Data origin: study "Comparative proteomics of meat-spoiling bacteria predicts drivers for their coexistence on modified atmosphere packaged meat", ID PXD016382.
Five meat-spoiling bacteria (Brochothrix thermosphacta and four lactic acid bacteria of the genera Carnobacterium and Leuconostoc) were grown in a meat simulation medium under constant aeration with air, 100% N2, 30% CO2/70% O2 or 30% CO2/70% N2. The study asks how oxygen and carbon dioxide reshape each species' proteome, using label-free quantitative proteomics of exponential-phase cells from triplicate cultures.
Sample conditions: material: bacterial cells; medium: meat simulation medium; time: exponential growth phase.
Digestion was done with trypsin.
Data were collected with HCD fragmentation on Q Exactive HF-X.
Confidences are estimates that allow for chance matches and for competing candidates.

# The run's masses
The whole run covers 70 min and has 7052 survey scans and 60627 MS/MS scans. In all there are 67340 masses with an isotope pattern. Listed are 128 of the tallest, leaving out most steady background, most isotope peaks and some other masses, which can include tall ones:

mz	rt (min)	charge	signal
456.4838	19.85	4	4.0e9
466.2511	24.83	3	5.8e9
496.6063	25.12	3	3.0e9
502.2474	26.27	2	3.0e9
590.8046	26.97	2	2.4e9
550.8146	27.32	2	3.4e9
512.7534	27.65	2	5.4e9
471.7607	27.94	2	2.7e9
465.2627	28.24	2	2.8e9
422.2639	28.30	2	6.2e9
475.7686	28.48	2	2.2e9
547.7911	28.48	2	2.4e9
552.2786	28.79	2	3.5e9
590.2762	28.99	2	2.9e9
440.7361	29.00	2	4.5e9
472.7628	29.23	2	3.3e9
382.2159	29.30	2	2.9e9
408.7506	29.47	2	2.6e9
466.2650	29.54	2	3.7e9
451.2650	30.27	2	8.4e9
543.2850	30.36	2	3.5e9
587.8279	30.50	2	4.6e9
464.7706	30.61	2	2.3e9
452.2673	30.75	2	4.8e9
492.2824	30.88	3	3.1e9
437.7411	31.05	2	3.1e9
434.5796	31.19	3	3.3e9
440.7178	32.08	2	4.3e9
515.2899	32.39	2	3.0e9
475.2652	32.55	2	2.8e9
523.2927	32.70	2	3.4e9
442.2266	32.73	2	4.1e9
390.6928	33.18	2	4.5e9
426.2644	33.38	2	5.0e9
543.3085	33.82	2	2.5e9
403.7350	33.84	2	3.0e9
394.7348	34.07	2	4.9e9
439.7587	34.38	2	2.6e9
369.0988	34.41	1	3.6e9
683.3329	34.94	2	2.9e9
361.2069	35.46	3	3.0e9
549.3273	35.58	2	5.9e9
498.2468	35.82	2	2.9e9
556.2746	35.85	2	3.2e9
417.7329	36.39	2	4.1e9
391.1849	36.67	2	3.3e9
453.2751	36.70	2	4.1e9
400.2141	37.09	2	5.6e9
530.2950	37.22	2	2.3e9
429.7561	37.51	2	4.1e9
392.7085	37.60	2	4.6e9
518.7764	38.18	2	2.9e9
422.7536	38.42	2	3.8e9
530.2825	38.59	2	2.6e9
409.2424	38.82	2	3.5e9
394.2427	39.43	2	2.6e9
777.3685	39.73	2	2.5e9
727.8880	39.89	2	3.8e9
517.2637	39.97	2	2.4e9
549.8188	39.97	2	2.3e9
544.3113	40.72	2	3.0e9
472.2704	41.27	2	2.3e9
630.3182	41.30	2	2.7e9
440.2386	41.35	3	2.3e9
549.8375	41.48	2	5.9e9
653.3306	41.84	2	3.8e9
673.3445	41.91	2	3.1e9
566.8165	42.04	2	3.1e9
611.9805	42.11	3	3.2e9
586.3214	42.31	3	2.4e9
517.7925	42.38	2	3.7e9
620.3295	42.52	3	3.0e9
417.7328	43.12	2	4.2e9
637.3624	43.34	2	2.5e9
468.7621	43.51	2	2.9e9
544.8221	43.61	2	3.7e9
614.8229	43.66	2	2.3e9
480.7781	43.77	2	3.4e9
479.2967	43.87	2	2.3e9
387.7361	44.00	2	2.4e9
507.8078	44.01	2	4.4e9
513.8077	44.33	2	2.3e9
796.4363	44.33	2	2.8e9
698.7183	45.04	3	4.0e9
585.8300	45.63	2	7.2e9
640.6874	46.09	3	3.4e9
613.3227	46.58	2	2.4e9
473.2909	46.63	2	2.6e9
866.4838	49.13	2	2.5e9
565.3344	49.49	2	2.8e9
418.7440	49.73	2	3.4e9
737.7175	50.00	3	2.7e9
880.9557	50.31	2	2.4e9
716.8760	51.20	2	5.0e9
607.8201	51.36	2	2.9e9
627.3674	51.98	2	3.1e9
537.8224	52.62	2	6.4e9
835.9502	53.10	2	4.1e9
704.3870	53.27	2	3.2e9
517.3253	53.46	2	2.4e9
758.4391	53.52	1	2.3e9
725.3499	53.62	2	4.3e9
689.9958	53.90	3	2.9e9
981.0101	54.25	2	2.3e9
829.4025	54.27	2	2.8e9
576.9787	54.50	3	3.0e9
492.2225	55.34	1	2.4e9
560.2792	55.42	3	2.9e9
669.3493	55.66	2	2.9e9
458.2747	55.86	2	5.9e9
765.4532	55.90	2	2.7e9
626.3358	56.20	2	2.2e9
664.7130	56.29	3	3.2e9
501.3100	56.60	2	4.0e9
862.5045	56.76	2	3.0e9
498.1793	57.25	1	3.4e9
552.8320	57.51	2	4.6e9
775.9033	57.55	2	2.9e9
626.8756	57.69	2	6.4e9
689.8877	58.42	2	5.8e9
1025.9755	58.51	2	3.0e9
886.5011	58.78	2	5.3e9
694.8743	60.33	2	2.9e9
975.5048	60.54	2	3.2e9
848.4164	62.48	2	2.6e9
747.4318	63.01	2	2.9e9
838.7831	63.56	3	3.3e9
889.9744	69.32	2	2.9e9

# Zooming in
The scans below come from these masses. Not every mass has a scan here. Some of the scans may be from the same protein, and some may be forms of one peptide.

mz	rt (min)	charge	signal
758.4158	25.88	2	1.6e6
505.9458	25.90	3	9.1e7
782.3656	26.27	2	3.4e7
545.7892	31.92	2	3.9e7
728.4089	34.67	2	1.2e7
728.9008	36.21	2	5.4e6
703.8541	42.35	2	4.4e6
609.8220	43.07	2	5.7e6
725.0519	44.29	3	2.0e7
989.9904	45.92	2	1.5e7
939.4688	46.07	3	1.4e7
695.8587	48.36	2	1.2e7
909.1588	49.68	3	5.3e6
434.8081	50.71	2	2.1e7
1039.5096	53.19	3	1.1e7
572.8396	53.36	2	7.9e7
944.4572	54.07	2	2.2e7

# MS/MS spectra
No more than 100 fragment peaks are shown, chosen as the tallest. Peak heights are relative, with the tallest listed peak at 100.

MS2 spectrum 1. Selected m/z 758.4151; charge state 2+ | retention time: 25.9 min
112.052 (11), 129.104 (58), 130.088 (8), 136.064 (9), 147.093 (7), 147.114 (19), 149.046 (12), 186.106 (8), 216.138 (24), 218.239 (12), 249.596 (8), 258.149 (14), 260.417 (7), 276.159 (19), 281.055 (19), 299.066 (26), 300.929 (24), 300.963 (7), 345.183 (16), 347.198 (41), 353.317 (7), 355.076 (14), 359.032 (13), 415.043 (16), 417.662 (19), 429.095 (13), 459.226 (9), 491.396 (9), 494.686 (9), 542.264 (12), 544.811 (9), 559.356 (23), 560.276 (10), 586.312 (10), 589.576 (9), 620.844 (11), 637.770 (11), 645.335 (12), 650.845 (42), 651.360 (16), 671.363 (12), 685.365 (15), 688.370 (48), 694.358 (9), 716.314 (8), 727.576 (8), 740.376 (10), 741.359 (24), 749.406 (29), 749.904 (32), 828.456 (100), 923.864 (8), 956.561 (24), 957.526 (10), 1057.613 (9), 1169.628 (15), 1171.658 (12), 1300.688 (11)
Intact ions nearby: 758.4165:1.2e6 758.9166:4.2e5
Fragment ions: y8+ 828.46, y1-H2O+ 129.10, b6+ 688.37, y12++ 650.85, y3+ 347.20, precursor-NH3++ 749.90, precursor-H2O++ 749.41, y9+ 956.56, b2+ 216.14, y5+ 559.36, y1+ 147.11, y2+ 276.16, b3+ 345.18, b13++ 685.37, b11+ 1169.63, y2-H2O+ 258.15, y11+ 1171.66, b5-H2O+ 542.26, y12+ 1300.69, b12++ 620.84, b5+ 560.28, b4+ 459.23, y10+ 1057.61, y1-NH3+ 130.09
Rank 1: SKENTKPGDIVAEK [0.99]
Source protein: Glycosyltransferase family 2 protein (KII88_09670, A0AB35G1L2)

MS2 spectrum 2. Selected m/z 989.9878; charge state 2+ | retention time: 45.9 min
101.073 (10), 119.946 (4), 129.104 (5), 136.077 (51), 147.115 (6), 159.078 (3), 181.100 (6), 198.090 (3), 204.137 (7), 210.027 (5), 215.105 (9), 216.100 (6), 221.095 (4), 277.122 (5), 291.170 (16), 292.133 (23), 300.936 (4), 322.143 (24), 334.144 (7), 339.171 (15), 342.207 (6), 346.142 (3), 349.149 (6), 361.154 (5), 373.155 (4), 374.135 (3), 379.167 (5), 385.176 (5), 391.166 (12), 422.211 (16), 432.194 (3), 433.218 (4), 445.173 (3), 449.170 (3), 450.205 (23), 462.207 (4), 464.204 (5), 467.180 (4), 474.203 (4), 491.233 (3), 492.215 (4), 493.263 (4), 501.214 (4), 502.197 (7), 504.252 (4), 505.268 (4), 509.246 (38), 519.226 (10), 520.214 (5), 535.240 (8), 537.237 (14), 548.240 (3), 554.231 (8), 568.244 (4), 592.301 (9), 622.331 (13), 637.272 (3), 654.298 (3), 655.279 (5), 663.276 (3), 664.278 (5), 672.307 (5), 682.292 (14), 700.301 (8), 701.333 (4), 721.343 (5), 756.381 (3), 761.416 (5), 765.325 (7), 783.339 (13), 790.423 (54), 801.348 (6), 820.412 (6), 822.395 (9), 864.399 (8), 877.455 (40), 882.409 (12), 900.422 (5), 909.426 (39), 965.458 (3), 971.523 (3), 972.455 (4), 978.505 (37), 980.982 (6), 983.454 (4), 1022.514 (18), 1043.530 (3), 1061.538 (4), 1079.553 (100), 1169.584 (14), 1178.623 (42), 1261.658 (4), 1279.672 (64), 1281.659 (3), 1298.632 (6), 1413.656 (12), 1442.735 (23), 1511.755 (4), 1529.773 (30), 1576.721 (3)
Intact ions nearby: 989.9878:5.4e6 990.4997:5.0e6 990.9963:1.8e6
Fragment ions: y11+ 1079.55, y13+ 1279.67, y8+ 790.42, Imm-Y 136.08, y12+ 1178.62, y9+ 877.46, y5+ 509.25, y10+ 978.51, y15+ 1529.77, b3+ 322.14, y14+ 1442.74, int. YQ 292.13, b4+ 450.21, y3+ 291.17, y4+ 422.21, b5+ 537.24, b6-H2O+ 682.29, y6+ 622.33, b7-H2O+ 783.34, b8-H2O+ 882.41, b5-H2O+ 519.23, Imm-Q 101.07, b6+ 700.30, y2+ 204.14, int. QS 216.10, y1+ 147.12, precursor-H2O++ 980.98, y16-H2O++ 820.41, b7+ 801.35, int. YQS 379.17, a6+ 672.31, int. YQS-H2O 361.15, b5-NH3+ 520.21, y1-H2O+ 129.10, b8+ 900.42, int. GY 221.10, y15-H2O+ 1511.76, y11-H2O+ 1061.54, y5-NH3+ 492.22, y13-H2O+ 1261.66, b9-H2O+ 983.45, y5-H2O+ 491.23, int. QS-H2O 198.09, b4-H2O+ 432.19, y15-H2O++ 756.38, b2+ 159.08
Rank 1: TGYQSYTVTTSPALSMSGK [0.99]
Source protein: Biotin/lipoyl-binding protein (KII88_04100, A0AB35FYM3)
Likely co-fragmented peptide: VDTSYDEFISTESTQEK (2+), giving b2+ 215.11, y4+ 505.27, y5+ 592.30, y6+ 721.34, y7+ 822.40, y8+ 909.43, y9+ 1022.51, y10+ 1169.58, y11+ 1298.63, y12+ 1413.66, y13+ 1576.72

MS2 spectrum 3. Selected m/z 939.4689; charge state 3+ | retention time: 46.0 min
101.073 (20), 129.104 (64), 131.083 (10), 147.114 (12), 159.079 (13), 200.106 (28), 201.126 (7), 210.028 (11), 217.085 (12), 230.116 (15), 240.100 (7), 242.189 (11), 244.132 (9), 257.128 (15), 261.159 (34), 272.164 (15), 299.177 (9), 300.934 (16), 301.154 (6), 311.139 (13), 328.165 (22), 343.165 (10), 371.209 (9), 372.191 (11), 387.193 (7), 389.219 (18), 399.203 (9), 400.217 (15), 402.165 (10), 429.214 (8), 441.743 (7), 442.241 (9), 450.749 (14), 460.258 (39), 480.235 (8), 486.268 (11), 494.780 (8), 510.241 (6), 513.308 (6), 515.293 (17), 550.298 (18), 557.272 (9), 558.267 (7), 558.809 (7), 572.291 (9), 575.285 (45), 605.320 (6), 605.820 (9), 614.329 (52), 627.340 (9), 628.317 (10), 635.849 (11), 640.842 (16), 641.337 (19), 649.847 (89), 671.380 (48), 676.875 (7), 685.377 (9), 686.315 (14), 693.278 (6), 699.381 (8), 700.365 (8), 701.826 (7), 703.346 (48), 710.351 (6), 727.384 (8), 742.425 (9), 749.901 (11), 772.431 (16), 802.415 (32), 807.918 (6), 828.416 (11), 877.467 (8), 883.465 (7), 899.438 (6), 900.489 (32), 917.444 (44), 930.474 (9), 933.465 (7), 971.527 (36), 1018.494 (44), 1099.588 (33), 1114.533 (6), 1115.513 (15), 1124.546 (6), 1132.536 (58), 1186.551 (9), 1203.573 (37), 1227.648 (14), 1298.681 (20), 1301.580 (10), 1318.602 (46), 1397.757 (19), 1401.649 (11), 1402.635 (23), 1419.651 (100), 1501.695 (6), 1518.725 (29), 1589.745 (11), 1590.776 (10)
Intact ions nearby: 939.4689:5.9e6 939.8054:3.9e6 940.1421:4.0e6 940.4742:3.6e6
Fragment ions: y13+ 1419.65, b13++ 649.85, y1-H2O+ 129.10, y10+ 1132.54, b12++ 614.33, b7+ 671.38, y6+ 703.35, y12+ 1318.60, y5+ 575.29, y8+ 917.44, y9+ 1018.49, y4+ 460.26, y11+ 1203.57, b10+ 971.53, y2+ 261.16, b11+ 1099.59, y7+ 802.42, b9+ 900.49, y14+ 1518.73, int. QA 200.11, y13-NH3+ 1402.64, int. QAQ 328.17, b13+ 1298.68, Imm-Q 101.07, b14+ 1397.76, b13-NH3++ 641.34, y3+ 389.22, b11++ 550.30, b5+ 515.29, b8+ 772.43, b13-H2O++ 640.84, b3+ 272.16, y10-NH3+ 1115.51, int. TQ 230.12, int. QQ 257.13, b12+ 1227.65, b9++ 450.75, y6-NH3+ 686.32, b2+ 159.08, int. TD 217.09, y1+ 147.11, y3-NH3+ 372.19, y13-H2O+ 1401.65, b15++ 749.90, b10++ 486.27, int. LK 242.19, int. DVQ 343.17, y2++ 131.08, y12-NH3+ 1301.58, int. TDAN 402.17, int. QAV 299.18, int. AQQA 399.20, b12-H2O++ M+1 605.82, y5-H2O+ 557.27, y11-NH3+ 1186.55, y2-NH3+ 244.13, y3-H2O+ 371.21, b14++ 699.38, int. TQAQ 429.21, b9-H2O++ 441.74, precursor-H2O+++ 933.47, int. AVTD 387.19, b9-NH3+ 883.47, int. VT 201.13, y8-H2O+ 899.44, int. KDG 301.15, y10-H2O+ 1114.53, y14-NH3+ 1501.70, b12-H2O++ 605.32
Rank 1: SALKDGVTQAQQAVTDANTDVQDAQNK [0.99]
Source protein: Biotin/lipoyl-binding protein (KII88_04100, A0AB35FYM3)

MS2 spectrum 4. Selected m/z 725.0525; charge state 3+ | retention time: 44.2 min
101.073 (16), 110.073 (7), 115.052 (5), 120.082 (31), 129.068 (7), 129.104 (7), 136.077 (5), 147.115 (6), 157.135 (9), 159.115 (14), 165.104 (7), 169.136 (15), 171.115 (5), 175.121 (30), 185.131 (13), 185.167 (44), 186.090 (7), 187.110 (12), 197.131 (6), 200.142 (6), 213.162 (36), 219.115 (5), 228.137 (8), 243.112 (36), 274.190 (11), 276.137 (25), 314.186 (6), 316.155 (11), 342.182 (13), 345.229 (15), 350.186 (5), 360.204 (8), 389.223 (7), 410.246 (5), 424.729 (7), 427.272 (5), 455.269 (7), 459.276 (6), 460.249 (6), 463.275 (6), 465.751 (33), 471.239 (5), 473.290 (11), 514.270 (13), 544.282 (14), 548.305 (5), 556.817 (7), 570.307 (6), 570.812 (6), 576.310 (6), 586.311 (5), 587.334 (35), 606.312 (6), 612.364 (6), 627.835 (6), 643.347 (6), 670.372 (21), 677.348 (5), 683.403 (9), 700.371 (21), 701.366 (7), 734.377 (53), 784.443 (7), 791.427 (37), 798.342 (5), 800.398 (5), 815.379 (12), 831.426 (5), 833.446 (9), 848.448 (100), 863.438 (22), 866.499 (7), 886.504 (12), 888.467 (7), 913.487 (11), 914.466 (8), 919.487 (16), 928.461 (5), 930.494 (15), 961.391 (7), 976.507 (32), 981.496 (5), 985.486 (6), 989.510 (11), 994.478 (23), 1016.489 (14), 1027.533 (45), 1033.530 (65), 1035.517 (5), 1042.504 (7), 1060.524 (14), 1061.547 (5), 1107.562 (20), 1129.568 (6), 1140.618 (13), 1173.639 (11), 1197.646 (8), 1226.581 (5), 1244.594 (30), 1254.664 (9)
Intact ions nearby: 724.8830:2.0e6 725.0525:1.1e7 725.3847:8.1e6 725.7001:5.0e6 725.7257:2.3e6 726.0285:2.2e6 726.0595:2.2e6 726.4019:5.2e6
Fragment ions: y8+ 848.45, y11+ 1033.53, b9+ 1027.53, a2+ 185.17, y7+ 791.43, b2+ 213.16, int. NQ 243.11, y5+ 587.33, y10+ 976.51, Imm-F 120.08, y1+ 175.12, Imm-Q 101.07, y9+ 919.49, y3+ 345.23, int. NLGG 342.18, b10+ 1140.62, b9++ 514.27, b8+ 913.49, y2+ 274.19, y4+ 473.29, b6+ 683.40, b12+ 1254.66, int. NL 228.14, b11+ 1197.65, int. GGA 186.09, Imm-H 110.07, y8++ 424.73, int. GA 129.07, b7+ 784.44, b5+ 612.36, int. NL-CO 200.14, b10++ 570.81, b12++ 627.84, y9++ 460.25, y5-NH3+ 570.31, Imm-Y 136.08, int. LG 171.12, int. GG 115.05, y8-NH3+ 831.43, int. VYHA 471.24
Rank 1: IVVYHATENLGGAGGFNQAVR [0.99]
Source protein: Glycosyltransferase family 2 protein (KII88_09670, A0AB35G1L2)
Likely co-fragmented peptide: IAVYTHDTDLDPVGAM[Oxidation]VGQR (3+), giving b2+ 185.13, y3+ 360.20, y4+ 459.28, y5+ 606.31, y6+ 677.35, b7+ 800.40, y8+ 833.45, y9+ 930.49, b10+ 1129.57, b11+ 1244.59

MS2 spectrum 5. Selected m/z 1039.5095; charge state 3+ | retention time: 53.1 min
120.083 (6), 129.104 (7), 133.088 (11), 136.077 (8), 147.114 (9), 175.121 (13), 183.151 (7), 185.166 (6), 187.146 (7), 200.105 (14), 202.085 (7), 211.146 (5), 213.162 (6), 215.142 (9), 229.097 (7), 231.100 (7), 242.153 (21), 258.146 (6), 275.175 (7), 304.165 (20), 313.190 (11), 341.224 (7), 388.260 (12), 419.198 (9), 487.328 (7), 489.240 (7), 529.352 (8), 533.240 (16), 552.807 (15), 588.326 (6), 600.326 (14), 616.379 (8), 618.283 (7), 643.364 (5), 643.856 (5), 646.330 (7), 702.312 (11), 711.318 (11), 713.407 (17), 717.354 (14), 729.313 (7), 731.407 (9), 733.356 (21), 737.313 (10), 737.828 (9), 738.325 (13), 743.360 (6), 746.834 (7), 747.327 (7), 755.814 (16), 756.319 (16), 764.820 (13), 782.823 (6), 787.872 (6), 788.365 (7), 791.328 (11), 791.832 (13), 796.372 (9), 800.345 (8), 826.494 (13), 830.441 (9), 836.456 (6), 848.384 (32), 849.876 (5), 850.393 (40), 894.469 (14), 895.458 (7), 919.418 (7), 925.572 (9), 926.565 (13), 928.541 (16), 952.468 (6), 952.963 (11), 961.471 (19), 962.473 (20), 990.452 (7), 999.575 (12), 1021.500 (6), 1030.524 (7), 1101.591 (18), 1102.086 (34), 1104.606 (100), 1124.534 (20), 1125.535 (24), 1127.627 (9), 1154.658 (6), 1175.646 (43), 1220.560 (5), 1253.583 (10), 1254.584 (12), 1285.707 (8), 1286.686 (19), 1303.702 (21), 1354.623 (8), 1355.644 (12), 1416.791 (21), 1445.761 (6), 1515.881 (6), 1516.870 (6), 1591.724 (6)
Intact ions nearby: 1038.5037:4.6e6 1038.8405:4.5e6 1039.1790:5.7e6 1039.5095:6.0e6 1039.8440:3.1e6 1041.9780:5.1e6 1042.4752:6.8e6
Fragment ions: y7+ 848.38, y9+ M+1 1125.54, y6+ 733.36, y2+ 304.17, y8+ M+1 962.47, y9+ 1124.53, y8+ 961.47, b6+ 713.41, y4+ 533.24, b5+ 600.33, b7+ 826.49, y1+ 175.12, y10+ M+1 1254.58, y10+ 1253.58, Imm-Y 136.08, y11+ 1354.62, y10-H2O++ 618.28
Rank 1: YLSHVIIVNNM[Oxidation]STDGTTEYLDSLNDER picked at isotope +1 [0.80]; else something unlisted [0.20]
Source protein: Glycosyltransferase family 2 protein (KII88_09670, A0AB35G1L2), if the peptide is right

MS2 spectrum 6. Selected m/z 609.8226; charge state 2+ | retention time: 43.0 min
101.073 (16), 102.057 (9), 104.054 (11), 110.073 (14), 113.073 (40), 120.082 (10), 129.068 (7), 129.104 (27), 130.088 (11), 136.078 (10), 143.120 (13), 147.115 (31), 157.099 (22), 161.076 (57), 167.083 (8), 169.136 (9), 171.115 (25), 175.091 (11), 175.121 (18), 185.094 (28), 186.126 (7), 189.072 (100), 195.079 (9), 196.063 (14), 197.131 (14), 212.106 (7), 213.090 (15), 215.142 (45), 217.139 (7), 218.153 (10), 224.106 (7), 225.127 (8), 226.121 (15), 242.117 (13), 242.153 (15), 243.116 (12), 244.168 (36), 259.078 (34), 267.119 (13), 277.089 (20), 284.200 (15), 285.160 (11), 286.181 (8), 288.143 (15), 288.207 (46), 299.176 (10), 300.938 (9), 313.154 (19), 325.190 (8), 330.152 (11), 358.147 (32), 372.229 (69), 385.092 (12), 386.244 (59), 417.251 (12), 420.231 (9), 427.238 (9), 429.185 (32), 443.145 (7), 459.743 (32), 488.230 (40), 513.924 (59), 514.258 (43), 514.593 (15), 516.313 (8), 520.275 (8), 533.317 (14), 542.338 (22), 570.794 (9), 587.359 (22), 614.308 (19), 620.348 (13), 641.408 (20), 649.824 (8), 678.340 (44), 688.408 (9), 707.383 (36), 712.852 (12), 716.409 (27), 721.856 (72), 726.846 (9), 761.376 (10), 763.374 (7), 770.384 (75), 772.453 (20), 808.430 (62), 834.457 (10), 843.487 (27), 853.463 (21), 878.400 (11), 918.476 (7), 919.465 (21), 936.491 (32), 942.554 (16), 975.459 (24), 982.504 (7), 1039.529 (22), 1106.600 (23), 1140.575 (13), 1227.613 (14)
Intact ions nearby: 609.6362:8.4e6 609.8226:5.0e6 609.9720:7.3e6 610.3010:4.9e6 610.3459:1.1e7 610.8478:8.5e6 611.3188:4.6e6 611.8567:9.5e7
Fragment ions: y3+ 372.23, b2-H2O+ 259.08, b4-H2O+ 429.19, b3-H2O+ 358.15, y1+ 147.12, y8+ 843.49, y1-H2O+ 129.10, y5+ 542.34, y6+ 641.41, b2+ 277.09, y7+ 772.45, y9+ 942.55, Imm-Q 101.07, b2-CH4SO+ 213.09, Imm-M 104.05, y1-NH3+ 130.09, a1+ 102.06
Rank 1: EM[Oxidation]VAMVGLPQK [0.99]
Source protein: Glycosyltransferase family 2 protein (KII88_09670, A0AB35G1L2)
Likely co-fragmented peptide: GMVPSGASTGEHEAVELR (3+), giving y1+ 175.12, b2+ 189.07, b3+ 288.14, y2+ 288.21, y3+ 417.25, y5+ 587.36, y6+ 716.41, y7+ 853.46, y8+ 982.50, y9+ 1039.53, y10+ 1140.58, y11+ 1227.61

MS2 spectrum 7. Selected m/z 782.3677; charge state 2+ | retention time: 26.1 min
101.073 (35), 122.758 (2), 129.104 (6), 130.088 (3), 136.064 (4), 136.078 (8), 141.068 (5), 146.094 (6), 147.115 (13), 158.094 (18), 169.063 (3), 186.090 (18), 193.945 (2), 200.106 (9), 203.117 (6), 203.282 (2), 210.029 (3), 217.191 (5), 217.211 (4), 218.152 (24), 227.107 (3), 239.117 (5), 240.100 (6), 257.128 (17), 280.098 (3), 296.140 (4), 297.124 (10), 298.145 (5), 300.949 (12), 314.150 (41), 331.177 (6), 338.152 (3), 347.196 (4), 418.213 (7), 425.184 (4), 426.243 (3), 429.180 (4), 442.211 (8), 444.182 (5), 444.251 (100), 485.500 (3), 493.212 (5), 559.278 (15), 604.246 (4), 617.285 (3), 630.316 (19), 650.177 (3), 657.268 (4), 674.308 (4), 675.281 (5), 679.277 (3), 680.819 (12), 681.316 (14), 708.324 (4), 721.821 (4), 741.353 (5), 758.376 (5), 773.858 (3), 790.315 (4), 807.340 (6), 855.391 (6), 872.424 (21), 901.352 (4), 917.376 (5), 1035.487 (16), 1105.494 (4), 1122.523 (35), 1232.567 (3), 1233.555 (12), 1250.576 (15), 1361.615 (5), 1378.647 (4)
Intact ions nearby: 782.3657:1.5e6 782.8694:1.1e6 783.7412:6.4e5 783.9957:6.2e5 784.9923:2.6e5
Fragment ions: y4+ 444.25, b3+ 314.15, y10+ 1122.52, Imm-Q 101.07, y2+ 218.15, y8+ 872.42, y6+ 630.32, b2+ 186.09, a2+ 158.09, int. QQ 257.13, y9+ 1035.49, y5+ 559.28, y11+ 1250.58, y12-NH3++ 681.32, y1+ 147.12, y11-NH3+ 1233.56, y12-H2O++ 680.82, b3-NH3+ 297.12, int. AQ 200.11, b4+ 442.21, Imm-Y 136.08, y8-NH3+ 855.39, y1-H2O+ 129.10, y7-NH3+ 741.35, b6-NH3+ 675.28, int. QSYN 493.21, y12-NH3+ 1361.62, y7+ 758.38, b8-NH3+ 917.38, int. PEA 298.15, int. NQAD 429.18, b3-H2O+ 296.14, y12+ 1378.65, y10-NH3+ 1105.49, y3+ 347.20, b4-NH3+ 425.18, y4-H2O+ 426.24, y1-NH3+ 130.09, y11-H2O+ 1232.57, precursor-NH3++ 773.86, y11-NH3++ 617.29, int. PE 227.11, b2-NH3+ 169.06
Rank 1: NAQQSYNQADPEAK [0.99]
Source protein: Biotin/lipoyl-binding protein (KII88_04100, A0AB35FYM3)

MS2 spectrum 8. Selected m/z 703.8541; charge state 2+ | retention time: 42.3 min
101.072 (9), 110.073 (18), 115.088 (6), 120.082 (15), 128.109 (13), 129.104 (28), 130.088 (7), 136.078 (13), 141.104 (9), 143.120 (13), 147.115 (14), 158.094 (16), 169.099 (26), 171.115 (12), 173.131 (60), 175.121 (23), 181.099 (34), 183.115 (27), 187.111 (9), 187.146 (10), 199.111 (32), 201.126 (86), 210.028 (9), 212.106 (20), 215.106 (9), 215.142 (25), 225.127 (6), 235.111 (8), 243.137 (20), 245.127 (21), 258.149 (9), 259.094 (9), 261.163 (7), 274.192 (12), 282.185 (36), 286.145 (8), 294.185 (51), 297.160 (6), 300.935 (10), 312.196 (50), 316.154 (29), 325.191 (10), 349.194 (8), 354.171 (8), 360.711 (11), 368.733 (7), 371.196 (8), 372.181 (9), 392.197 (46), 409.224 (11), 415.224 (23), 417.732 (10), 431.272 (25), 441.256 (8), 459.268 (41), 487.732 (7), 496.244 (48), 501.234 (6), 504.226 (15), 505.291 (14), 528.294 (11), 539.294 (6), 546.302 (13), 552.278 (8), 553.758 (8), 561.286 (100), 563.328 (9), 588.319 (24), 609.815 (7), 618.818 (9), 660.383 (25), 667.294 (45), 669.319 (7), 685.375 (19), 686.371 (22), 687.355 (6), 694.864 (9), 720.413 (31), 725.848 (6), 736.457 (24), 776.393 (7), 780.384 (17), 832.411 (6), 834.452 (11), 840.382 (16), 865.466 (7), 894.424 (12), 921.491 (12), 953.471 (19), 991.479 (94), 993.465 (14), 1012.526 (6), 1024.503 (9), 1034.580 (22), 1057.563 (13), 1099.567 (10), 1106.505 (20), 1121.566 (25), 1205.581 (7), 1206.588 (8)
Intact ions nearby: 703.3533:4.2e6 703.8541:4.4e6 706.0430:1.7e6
Fragment ions: y10++ 561.29, y1-H2O+ 129.10, y10+ 1121.57, y8+ 953.47, y7+ 840.38, y1+ 147.12, y10-CH4SO+ 1057.56, y9+ 1024.50, a3+ 258.15, y10-H2O++ 552.28, b3+ 286.15, y1-NH3+ 130.09, y7-CH4SO+ 776.39
Rank 1: DGLPALTM[Oxidation]NTTEK [0.90]
Source protein: Biotin/lipoyl-binding protein (KII88_04100, A0AB35FYM3)

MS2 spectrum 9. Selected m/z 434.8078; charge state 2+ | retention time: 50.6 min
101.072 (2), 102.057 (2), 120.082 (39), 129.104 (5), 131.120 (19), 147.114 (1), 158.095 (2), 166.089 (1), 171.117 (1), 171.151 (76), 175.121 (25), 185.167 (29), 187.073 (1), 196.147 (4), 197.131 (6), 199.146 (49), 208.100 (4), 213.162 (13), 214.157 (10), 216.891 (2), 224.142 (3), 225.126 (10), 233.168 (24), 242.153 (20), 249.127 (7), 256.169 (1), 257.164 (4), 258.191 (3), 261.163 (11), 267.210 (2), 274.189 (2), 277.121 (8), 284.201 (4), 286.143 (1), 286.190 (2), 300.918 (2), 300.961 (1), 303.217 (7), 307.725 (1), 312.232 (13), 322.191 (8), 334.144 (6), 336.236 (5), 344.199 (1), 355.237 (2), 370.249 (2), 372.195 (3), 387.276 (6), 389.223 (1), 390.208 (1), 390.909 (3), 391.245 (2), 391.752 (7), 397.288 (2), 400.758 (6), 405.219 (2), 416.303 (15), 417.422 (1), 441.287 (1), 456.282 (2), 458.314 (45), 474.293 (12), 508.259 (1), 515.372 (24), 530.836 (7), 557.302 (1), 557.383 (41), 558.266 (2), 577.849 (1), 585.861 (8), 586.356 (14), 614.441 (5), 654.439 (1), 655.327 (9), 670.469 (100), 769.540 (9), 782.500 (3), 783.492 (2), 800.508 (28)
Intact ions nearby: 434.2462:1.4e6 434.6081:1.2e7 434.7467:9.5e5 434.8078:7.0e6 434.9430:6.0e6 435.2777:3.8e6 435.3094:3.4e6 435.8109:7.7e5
Fragment ions: y6+ 670.47, a2+ 171.15, b2+ 199.15, y4+ 458.31, y5+ 557.38, int. VL-CO 185.17, y1+ 175.12, b3+ 312.23, int. VL 213.16, y7+ 769.54, y3+ 387.28, int. LVA 284.20, y2-NH3+ 257.16, y2+ 274.19, y3-NH3+ 370.25, int. LVAI 397.29, y1-NH3+ 158.10, y4-NH3+ 441.29, int. VA 171.12
Rank 1: VVLVAIVR [0.99]
Source protein: Glycosyltransferase family 2 protein (KII88_09670, A0AB35G1L2)

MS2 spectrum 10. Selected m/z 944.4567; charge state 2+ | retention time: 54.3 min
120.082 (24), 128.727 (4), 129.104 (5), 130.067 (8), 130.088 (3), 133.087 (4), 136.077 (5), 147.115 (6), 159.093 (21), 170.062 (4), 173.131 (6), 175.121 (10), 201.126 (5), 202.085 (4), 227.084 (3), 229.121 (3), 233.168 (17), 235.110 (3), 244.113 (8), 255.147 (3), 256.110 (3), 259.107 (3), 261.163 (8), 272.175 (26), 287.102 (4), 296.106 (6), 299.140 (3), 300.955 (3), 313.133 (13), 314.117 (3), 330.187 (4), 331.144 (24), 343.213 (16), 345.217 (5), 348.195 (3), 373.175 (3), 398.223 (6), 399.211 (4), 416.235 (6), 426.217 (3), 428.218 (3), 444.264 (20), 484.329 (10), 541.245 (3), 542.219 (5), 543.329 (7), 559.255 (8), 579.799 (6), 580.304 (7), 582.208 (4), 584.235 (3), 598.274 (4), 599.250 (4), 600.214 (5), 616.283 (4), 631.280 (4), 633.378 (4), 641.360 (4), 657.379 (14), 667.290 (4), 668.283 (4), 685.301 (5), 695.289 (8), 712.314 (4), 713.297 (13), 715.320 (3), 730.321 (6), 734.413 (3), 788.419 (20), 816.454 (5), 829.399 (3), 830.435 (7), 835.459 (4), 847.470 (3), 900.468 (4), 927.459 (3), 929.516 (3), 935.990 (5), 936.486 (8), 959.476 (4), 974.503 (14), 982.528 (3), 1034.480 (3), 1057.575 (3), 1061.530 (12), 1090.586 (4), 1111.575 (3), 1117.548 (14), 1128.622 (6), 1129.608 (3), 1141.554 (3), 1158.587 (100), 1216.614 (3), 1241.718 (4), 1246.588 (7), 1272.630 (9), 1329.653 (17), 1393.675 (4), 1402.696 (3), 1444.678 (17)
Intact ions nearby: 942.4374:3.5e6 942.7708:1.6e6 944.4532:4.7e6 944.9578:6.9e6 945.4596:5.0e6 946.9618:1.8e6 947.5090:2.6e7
Fragment ions: y10+ 1158.59, y2+ 272.18, b3+ 331.14, Imm-W 159.09, y4+ 444.26, y7+ 788.42, y13+ 1444.68, y12+ 1329.65, y3+ 343.21, y6+ 657.38, y8+ 974.50, b3-H2O+ 313.13, b7-NH3+ 713.30, y9+ 1061.53, y1+ 175.12, y11+ 1272.63, b2+ 244.11, b5+ 559.26, y5+ 543.33, y10++ M+1 580.30, int. SI-CO 173.13, b7+ 730.32, y10++ 579.80, int. SI 201.13, b6-H2O+ 598.27, int. DGN 287.10, b6+ 616.28, b7-H2O+ 712.31, int. GSID 373.18, y10-NH3+ 1141.55, b5-H2O+ 541.25, b4-H2O+ 426.22, int. ID 229.12, int. NPS 299.14, y2-NH3+ 255.15
Rank 1: WGSIDGNPSWMNVTAPR [0.99]
Source protein: Glycosyltransferase family 2 protein (KII88_09670, A0AB35G1L2)

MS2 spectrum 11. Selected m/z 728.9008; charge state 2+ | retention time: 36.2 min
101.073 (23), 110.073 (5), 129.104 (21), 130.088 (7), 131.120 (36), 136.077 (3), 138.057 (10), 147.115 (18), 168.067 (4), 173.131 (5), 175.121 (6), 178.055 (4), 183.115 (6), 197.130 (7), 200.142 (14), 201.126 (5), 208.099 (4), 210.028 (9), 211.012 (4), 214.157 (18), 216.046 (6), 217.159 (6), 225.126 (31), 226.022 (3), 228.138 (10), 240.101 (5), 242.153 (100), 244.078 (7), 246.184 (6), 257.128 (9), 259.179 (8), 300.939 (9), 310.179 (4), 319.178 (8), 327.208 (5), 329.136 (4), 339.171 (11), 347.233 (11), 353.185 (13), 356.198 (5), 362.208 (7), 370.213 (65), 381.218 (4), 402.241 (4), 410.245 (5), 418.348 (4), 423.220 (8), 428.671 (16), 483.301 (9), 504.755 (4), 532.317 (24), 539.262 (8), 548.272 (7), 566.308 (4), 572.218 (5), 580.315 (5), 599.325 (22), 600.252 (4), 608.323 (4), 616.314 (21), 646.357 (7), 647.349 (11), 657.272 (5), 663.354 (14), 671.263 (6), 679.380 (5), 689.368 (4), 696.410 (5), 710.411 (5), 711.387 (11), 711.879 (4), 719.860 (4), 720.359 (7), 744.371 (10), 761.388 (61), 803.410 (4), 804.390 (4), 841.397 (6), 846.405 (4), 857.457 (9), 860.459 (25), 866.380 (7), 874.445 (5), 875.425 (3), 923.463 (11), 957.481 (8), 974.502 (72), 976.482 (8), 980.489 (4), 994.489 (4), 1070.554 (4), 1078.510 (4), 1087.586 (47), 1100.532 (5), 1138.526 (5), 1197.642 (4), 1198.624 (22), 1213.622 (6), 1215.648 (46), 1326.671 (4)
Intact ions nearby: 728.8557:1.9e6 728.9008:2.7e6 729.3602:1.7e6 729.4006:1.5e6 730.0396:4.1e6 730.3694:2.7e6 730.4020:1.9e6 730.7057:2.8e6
Fragment ions: b2+ 242.15, y9+ 974.50, b3+ 370.21, y7+ 761.39, y10+ 1087.59, y11+ 1215.65, b2-NH3+ 225.13, y8+ 860.46, y5+ 532.32, Imm-Q 101.07, y11-NH3+ 1198.62, y11-H2O++ 599.33, y1-H2O+ 129.10, y1+ 147.12, a2+ 214.16, y12-H2O++ 663.35, int. IN-CO 200.14, b3-NH3+ 353.19, y6+ 647.35, y3+ 347.23, int. IN 228.14, b4+ 483.30, int. QQ 257.13, y9-NH3+ 957.48, y1-NH3+ 130.09, int. TV-H2O 183.12, y2+ 246.18, b6-NH3+ 679.38, int. QIN 356.20, int. TV 201.13, b6+ 696.41, int. TV-CO 173.13, b5-NH3+ 580.32, int. INV 327.21, y12-NH3+ 1326.67, y10-NH3+ 1070.55, y11-H2O+ 1197.64, y11++ 608.32
Rank 1: LQQINVNN[Deamidated]GQTVK [0.85]; else LQQINVN[Deamidated]NGQTVK [0.15]
Source protein: Biotin/lipoyl-binding protein (KII88_04100, A0AB35FYM3)

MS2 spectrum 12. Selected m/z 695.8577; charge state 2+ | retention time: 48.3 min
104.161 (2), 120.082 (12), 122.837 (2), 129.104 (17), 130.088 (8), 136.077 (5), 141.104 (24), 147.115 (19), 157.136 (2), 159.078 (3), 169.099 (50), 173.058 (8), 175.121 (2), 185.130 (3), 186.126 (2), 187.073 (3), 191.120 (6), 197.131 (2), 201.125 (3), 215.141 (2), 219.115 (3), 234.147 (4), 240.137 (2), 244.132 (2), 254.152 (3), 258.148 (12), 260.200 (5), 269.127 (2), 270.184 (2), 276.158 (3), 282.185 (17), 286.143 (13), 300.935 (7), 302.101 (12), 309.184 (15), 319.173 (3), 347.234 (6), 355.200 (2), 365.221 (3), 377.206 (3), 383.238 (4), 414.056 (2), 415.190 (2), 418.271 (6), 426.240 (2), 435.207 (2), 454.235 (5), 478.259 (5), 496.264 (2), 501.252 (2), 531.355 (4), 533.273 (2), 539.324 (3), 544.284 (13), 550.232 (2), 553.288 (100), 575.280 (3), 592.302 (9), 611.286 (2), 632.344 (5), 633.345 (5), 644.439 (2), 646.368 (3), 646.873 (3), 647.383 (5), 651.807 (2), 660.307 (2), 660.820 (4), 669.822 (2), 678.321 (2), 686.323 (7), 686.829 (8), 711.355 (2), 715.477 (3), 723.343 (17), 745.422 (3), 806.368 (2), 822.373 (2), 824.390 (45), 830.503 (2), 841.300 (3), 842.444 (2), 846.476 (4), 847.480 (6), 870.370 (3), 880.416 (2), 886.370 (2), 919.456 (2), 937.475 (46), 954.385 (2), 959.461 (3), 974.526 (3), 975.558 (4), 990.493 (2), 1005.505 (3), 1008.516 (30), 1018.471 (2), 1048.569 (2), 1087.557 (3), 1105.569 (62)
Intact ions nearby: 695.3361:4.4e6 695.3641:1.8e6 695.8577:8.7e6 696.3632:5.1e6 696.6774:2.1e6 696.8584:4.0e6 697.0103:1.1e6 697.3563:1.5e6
Against scan 8, this peptide measures about 15.99 Da lighter. The peaks in common include that scan's b3+ and y1+. Moved by the same mass, divided by the ion's charge: that scan's y7+ to 824.39, y8+ to 937.48, y9+ to 1008.52, y10+ to 1105.57, y10++ to 553.29.
Fragment ions: y10++ 553.29, y10+ 1105.57, int. PA 169.10, y8+ 937.48, y7+ 824.39, y9+ 1008.52, int. PA-CO 141.10, y1+ 147.12, y1-H2O+ 129.10, int. LPA 282.19, y6+ 723.34, b3+ 286.14, y10-H2O++ 544.28, a3+ 258.15, y5+ 592.30, b2+ 173.06, y1-NH3+ 130.09, y4+ 478.26, b5+ 454.24, y10-H2O+ 1087.56, y3+ 377.21, int. AL 185.13, y2+ 276.16, y5-NH3+ 575.28, a5+ 426.24, int. LT-H2O 197.13, int. LT 215.14, int. AL-CO 157.14
Rank 1: DGLPALTMNTTEK [0.99]
Source protein: Biotin/lipoyl-binding protein (KII88_04100, A0AB35FYM3)
Likely co-fragmented peptide: DADLQTIVVDSGR (2+), giving y1+ 175.12, b2+ 187.07, b3+ 302.10, y3+ 319.17, b4+ 415.19, y5+ 533.27, y6+ 632.34, y8+ 846.48

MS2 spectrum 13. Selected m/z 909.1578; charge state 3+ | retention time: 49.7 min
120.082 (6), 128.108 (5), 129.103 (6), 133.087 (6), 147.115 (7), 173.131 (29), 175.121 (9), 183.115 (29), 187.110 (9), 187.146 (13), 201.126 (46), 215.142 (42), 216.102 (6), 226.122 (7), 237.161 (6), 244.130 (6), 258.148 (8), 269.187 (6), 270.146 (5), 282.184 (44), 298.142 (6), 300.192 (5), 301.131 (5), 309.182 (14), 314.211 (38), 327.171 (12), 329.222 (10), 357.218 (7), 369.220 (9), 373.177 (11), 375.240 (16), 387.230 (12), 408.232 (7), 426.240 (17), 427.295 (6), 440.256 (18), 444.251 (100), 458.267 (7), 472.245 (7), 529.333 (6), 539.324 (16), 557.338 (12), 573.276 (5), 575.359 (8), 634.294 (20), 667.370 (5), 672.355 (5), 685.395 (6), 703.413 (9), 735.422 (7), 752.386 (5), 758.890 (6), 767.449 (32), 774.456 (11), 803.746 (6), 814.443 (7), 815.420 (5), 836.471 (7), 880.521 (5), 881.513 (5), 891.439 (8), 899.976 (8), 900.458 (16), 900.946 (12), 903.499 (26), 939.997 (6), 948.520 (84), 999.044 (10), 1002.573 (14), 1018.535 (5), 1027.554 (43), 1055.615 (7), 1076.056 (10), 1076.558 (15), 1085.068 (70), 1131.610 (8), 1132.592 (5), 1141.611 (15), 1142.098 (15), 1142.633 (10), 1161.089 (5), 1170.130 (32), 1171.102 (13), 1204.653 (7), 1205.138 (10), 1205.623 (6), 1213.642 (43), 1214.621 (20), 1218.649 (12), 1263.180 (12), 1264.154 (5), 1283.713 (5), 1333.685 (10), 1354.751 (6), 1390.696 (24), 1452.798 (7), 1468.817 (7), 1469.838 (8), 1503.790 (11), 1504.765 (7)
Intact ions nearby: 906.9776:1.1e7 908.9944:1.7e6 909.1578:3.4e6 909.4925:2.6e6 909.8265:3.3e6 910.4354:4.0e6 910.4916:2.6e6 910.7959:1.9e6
Fragment ions: b5+ 444.25, y17++ 948.52, b21++ 1085.07, b2+ 201.13, b3-H2O+ 282.18, y23++ 1213.64, y19++ 1027.55, y22++ 1170.13, a2+ 173.13, b2-H2O+ 183.12, precursor-NH3+++ 903.50, b5-H2O+ 426.24, b6-H2O+ 539.32, b21-NH3++ 1076.56, b22++ 1141.61, y24++ 1263.18, b6+ 557.34, b4+ 387.23, int. SGID 373.18, y23-NH3++ 1205.14, y18++ 999.04, b21-H2O++ 1076.06, b4-H2O+ 369.22, int. VS 187.11, b18++ 899.98, y2-H2O+ 258.15, y23-H2O++ 1204.65, int. IDK 357.22, y7+ 814.44, y1+ 147.12, y9+ 1055.62, int. DK 244.13, y6+ 685.40, y1-H2O+ 129.10, y17-NH3++ 940.00, y12+ 1354.75, int. PAE 298.14, b7+ 672.36, y19-H2O++ 1018.54, y11+ 1283.71, b3+ 300.19, b22-H2O++ 1132.59
Rank 1: VTVSGIDGTPNQTTAIDKIEQIPAEK [0.99]
Source protein: Biotin/lipoyl-binding protein (KII88_04100, A0AB35FYM3)

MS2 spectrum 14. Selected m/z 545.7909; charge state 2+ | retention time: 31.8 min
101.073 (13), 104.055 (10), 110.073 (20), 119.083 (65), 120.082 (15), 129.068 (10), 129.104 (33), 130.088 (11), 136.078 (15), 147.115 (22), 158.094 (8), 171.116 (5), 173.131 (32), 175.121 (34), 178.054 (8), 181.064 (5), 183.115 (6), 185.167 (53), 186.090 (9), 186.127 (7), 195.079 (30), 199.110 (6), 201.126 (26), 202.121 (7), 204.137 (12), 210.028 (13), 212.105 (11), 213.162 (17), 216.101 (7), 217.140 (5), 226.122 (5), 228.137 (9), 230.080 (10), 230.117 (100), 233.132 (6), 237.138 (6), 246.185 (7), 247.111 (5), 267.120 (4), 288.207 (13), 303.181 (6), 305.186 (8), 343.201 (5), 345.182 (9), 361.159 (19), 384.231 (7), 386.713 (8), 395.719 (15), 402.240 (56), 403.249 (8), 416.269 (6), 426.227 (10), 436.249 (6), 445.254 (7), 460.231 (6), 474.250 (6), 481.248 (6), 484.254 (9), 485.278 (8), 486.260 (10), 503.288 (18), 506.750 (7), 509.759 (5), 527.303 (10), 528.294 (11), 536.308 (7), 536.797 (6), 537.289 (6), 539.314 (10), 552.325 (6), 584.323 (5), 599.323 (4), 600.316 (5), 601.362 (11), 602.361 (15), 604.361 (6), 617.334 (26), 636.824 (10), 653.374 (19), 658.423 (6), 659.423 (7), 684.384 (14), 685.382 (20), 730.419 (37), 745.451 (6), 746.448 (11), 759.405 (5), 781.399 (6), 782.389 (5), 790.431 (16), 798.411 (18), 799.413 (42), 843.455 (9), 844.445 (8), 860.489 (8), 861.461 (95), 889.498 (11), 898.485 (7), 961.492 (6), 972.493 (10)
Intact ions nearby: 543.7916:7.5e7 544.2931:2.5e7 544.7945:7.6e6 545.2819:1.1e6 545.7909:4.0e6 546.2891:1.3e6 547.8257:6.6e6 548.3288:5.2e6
Fragment ions: b2+ 230.12, y8+ 861.46, y4+ 402.24, y7+ 730.42, y1-H2O+ 129.10, y6+ 617.33, y1+ 147.12, b3+ 361.16, y5+ 503.29, Imm-Q 101.07, y2+ 204.14, y1-NH3+ 130.09, b2-H2O+ 212.11, y5-NH3+ 486.26, y9-NH3+ 972.49, Imm-M 104.06, y8-H2O+ 843.46, y3+ 305.19, y5-H2O+ 485.28, y2-H2O+ 186.13, a2+ 202.12, y4-H2O+ 384.23, int. MLNT 460.23, y6-H2O+ 599.32
Rank 1: TQMLNTPTGK [0.99]
Source protein: Biotin/lipoyl-binding protein (KII88_04100, A0AB35FYM3)
Likely co-fragmented peptide: TVVHTITYR (2+), giving y1+ 175.12, b2+ 201.13, y4+ 552.33, y5+ 653.37, y6+ 790.43, y7+ 889.50

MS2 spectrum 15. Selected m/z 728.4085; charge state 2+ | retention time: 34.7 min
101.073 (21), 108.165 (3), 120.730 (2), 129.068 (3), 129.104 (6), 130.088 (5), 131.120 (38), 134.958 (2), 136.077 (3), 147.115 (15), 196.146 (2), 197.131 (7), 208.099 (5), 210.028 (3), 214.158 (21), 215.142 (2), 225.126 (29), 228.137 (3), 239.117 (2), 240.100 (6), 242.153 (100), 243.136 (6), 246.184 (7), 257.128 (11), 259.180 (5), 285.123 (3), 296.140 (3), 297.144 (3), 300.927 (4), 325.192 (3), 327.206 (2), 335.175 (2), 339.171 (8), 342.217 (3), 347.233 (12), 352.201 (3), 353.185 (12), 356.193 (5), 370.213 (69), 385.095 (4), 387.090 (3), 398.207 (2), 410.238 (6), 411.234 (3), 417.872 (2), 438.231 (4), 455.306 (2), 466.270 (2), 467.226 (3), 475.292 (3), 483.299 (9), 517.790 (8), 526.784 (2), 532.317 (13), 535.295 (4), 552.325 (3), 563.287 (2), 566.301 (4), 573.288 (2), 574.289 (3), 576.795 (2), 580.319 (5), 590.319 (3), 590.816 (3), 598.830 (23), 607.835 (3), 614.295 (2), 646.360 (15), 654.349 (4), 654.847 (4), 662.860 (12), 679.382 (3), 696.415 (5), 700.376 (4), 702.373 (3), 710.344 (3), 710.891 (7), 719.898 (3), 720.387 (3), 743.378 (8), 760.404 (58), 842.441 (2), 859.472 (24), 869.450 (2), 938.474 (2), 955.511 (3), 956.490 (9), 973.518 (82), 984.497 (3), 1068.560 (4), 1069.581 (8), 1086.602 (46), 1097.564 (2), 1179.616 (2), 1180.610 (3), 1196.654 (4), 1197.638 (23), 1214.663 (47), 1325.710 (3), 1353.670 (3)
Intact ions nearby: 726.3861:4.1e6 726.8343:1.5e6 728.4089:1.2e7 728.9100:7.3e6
Against scan 11, the neutral mass is about 0.98 Da lighter. Shared peaks include that scan's b2+, b3+, b4+, b6+, y1+, y2+, y3+ and y5+. Moved by the same mass: scan 11's y6+ to 646.36, y7+ to 760.40, y8+ to 859.47, y9+ to 973.52, y10+ to 1086.60.
Fragment ions: b2+ 242.15, y9+ 973.52, b3+ 370.21, y7+ 760.40, y11+ 1214.66, y10+ 1086.60, b2-NH3+ 225.13, y8+ 859.47, y11-NH3+ 1197.64, y11-H2O++ 598.83, a2+ 214.16, Imm-Q 101.07, y6+ 646.36, y1+ 147.12, y5+ 532.32, b3-NH3+ 353.19, y12-H2O++ 662.86, y3+ 347.23, int. QQ 257.13, b4+ 483.30, y9-NH3+ 956.49, y7-NH3+ 743.38, y10-NH3+ 1069.58, y2+ 246.18, y1-H2O+ 129.10, b6+ 696.42, y1-NH3+ 130.09, b5-NH3+ 580.32, y11-H2O+ 1196.65, y10-NH3++ 535.30, y11++ 607.84, y9-H2O+ 955.51, b3-H2O+ 352.20, precursor-NH3++ 719.90, int. IN 228.14, a3+ 342.22, y4+ 475.29, b6-NH3+ 679.38, a4+ 455.31, y8-NH3+ 842.44, int. INV 327.21, b4-NH3+ 466.27
Rank 1: LQQINVNNGQTVK [0.99]
Source protein: Biotin/lipoyl-binding protein (KII88_04100, A0AB35FYM3)

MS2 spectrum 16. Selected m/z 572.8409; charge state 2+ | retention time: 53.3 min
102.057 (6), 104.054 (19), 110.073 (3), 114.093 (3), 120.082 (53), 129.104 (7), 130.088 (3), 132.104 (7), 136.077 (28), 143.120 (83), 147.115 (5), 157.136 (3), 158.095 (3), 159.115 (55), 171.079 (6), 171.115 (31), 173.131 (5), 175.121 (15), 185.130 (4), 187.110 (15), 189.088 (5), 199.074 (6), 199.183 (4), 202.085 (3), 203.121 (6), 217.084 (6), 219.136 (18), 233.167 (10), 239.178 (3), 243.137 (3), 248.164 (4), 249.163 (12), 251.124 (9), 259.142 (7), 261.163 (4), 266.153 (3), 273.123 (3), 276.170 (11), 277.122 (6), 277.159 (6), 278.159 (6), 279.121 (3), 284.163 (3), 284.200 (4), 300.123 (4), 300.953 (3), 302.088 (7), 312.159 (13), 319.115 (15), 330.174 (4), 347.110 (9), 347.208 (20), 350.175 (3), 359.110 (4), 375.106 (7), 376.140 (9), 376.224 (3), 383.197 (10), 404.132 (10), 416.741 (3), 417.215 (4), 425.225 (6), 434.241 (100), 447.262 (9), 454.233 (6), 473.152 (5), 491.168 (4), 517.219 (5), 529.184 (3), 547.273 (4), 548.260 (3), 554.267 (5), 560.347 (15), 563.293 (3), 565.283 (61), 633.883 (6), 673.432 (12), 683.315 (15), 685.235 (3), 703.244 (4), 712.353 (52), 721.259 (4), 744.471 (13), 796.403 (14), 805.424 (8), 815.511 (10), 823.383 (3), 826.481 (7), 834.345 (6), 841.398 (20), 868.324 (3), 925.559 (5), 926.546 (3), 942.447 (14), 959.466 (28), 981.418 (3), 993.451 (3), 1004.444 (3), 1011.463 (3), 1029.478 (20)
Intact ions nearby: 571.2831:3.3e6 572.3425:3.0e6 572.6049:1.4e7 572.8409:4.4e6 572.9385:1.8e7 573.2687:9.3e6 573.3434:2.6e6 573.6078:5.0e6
Fragment ions: y5+ 560.35, b3-H2O+ 312.16, y7+ 744.47, y6+ 673.43, y8+ 815.51, b4-H2O+ 383.20, y4+ 447.26, y1-H2O+ 129.10, b2-H2O+ 199.07, b5-H2O+ 454.23, a1+ 102.06, b2+ 217.08, y1+ 147.12, a2+ 189.09, b3+ 330.17, y2+ 248.16, y3+ 376.22, y1-NH3+ 130.09
Rank 1: ESLAAILAQTK [0.90]
Source protein: Glycosyltransferase family 2 protein (KII88_09670, A0AB35G1L2)
Likely co-fragmented peptide: SVYLEEFMK (2+), giving b2+ 187.11, y2+ 278.16, b3+ 350.18, y3+ 425.23, y5+ 683.32, y6+ 796.40, y7+ 959.47

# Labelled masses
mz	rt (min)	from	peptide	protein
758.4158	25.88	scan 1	SKENTKPGDIVAEK	Glycosyltransferase family 2 protein (A0AB35G1L2)
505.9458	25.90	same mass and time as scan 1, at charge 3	SKENTKPGDIVAEK	Glycosyltransferase family 2 protein (A0AB35G1L2)
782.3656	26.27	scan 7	NAQQSYNQADPEAK	Biotin/lipoyl-binding protein (A0AB35FYM3)
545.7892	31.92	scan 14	TQMLNTPTGK	Biotin/lipoyl-binding protein (A0AB35FYM3)
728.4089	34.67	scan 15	LQQINVNNGQTVK	Biotin/lipoyl-binding protein (A0AB35FYM3)
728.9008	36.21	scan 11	LQQINVNN[Deamidated]GQTVK (site uncertain)	Biotin/lipoyl-binding protein (A0AB35FYM3)
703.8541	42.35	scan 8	DGLPALTM[Oxidation]NTTEK	Biotin/lipoyl-binding protein (A0AB35FYM3)
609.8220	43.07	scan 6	EM[Oxidation]VAMVGLPQK	Glycosyltransferase family 2 protein (A0AB35G1L2)
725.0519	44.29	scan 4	IVVYHATENLGGAGGFNQAVR	Glycosyltransferase family 2 protein (A0AB35G1L2)
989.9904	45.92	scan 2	TGYQSYTVTTSPALSMSGK	Biotin/lipoyl-binding protein (A0AB35FYM3)
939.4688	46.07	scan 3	SALKDGVTQAQQAVTDANTDVQDAQNK	Biotin/lipoyl-binding protein (A0AB35FYM3)
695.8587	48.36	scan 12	DGLPALTMNTTEK	Biotin/lipoyl-binding protein (A0AB35FYM3)
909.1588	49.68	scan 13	VTVSGIDGTPNQTTAIDKIEQIPAEK	Biotin/lipoyl-binding protein (A0AB35FYM3)
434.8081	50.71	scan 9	VVLVAIVR	Glycosyltransferase family 2 protein (A0AB35G1L2)
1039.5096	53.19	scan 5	YLSHVIIVNNM[Oxidation]STDGTTEYLDSLNDER picked at isotope +1 (uncertain)	Glycosyltransferase family 2 protein (A0AB35G1L2), if the peptide is right
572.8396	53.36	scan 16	ESLAAILAQTK	Glycosyltransferase family 2 protein (A0AB35G1L2)
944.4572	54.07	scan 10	WGSIDGNPSWMNVTAPR	Glycosyltransferase family 2 protein (A0AB35G1L2)

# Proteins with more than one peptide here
- Scans 1, 4, 6, 9, 10 and 16: 6 peptides of Glycosyltransferase family 2 protein (KII88_09670, A0AB35G1L2). These scans cover residues 21-31, 59-79, 126-142, 173-183, 216-229 and 259-266 of its 324 residues. Scan 5 may belong here too.
- Scans 2, 3, 7, 8, 11, 12, 13, 14 and 15: 7 peptides of Biotin/lipoyl-binding protein (KII88_04100, A0AB35FYM3). These scans cover residues 42-60, 66-88, 128-168, 196-208 and 228-253 of its 347 residues.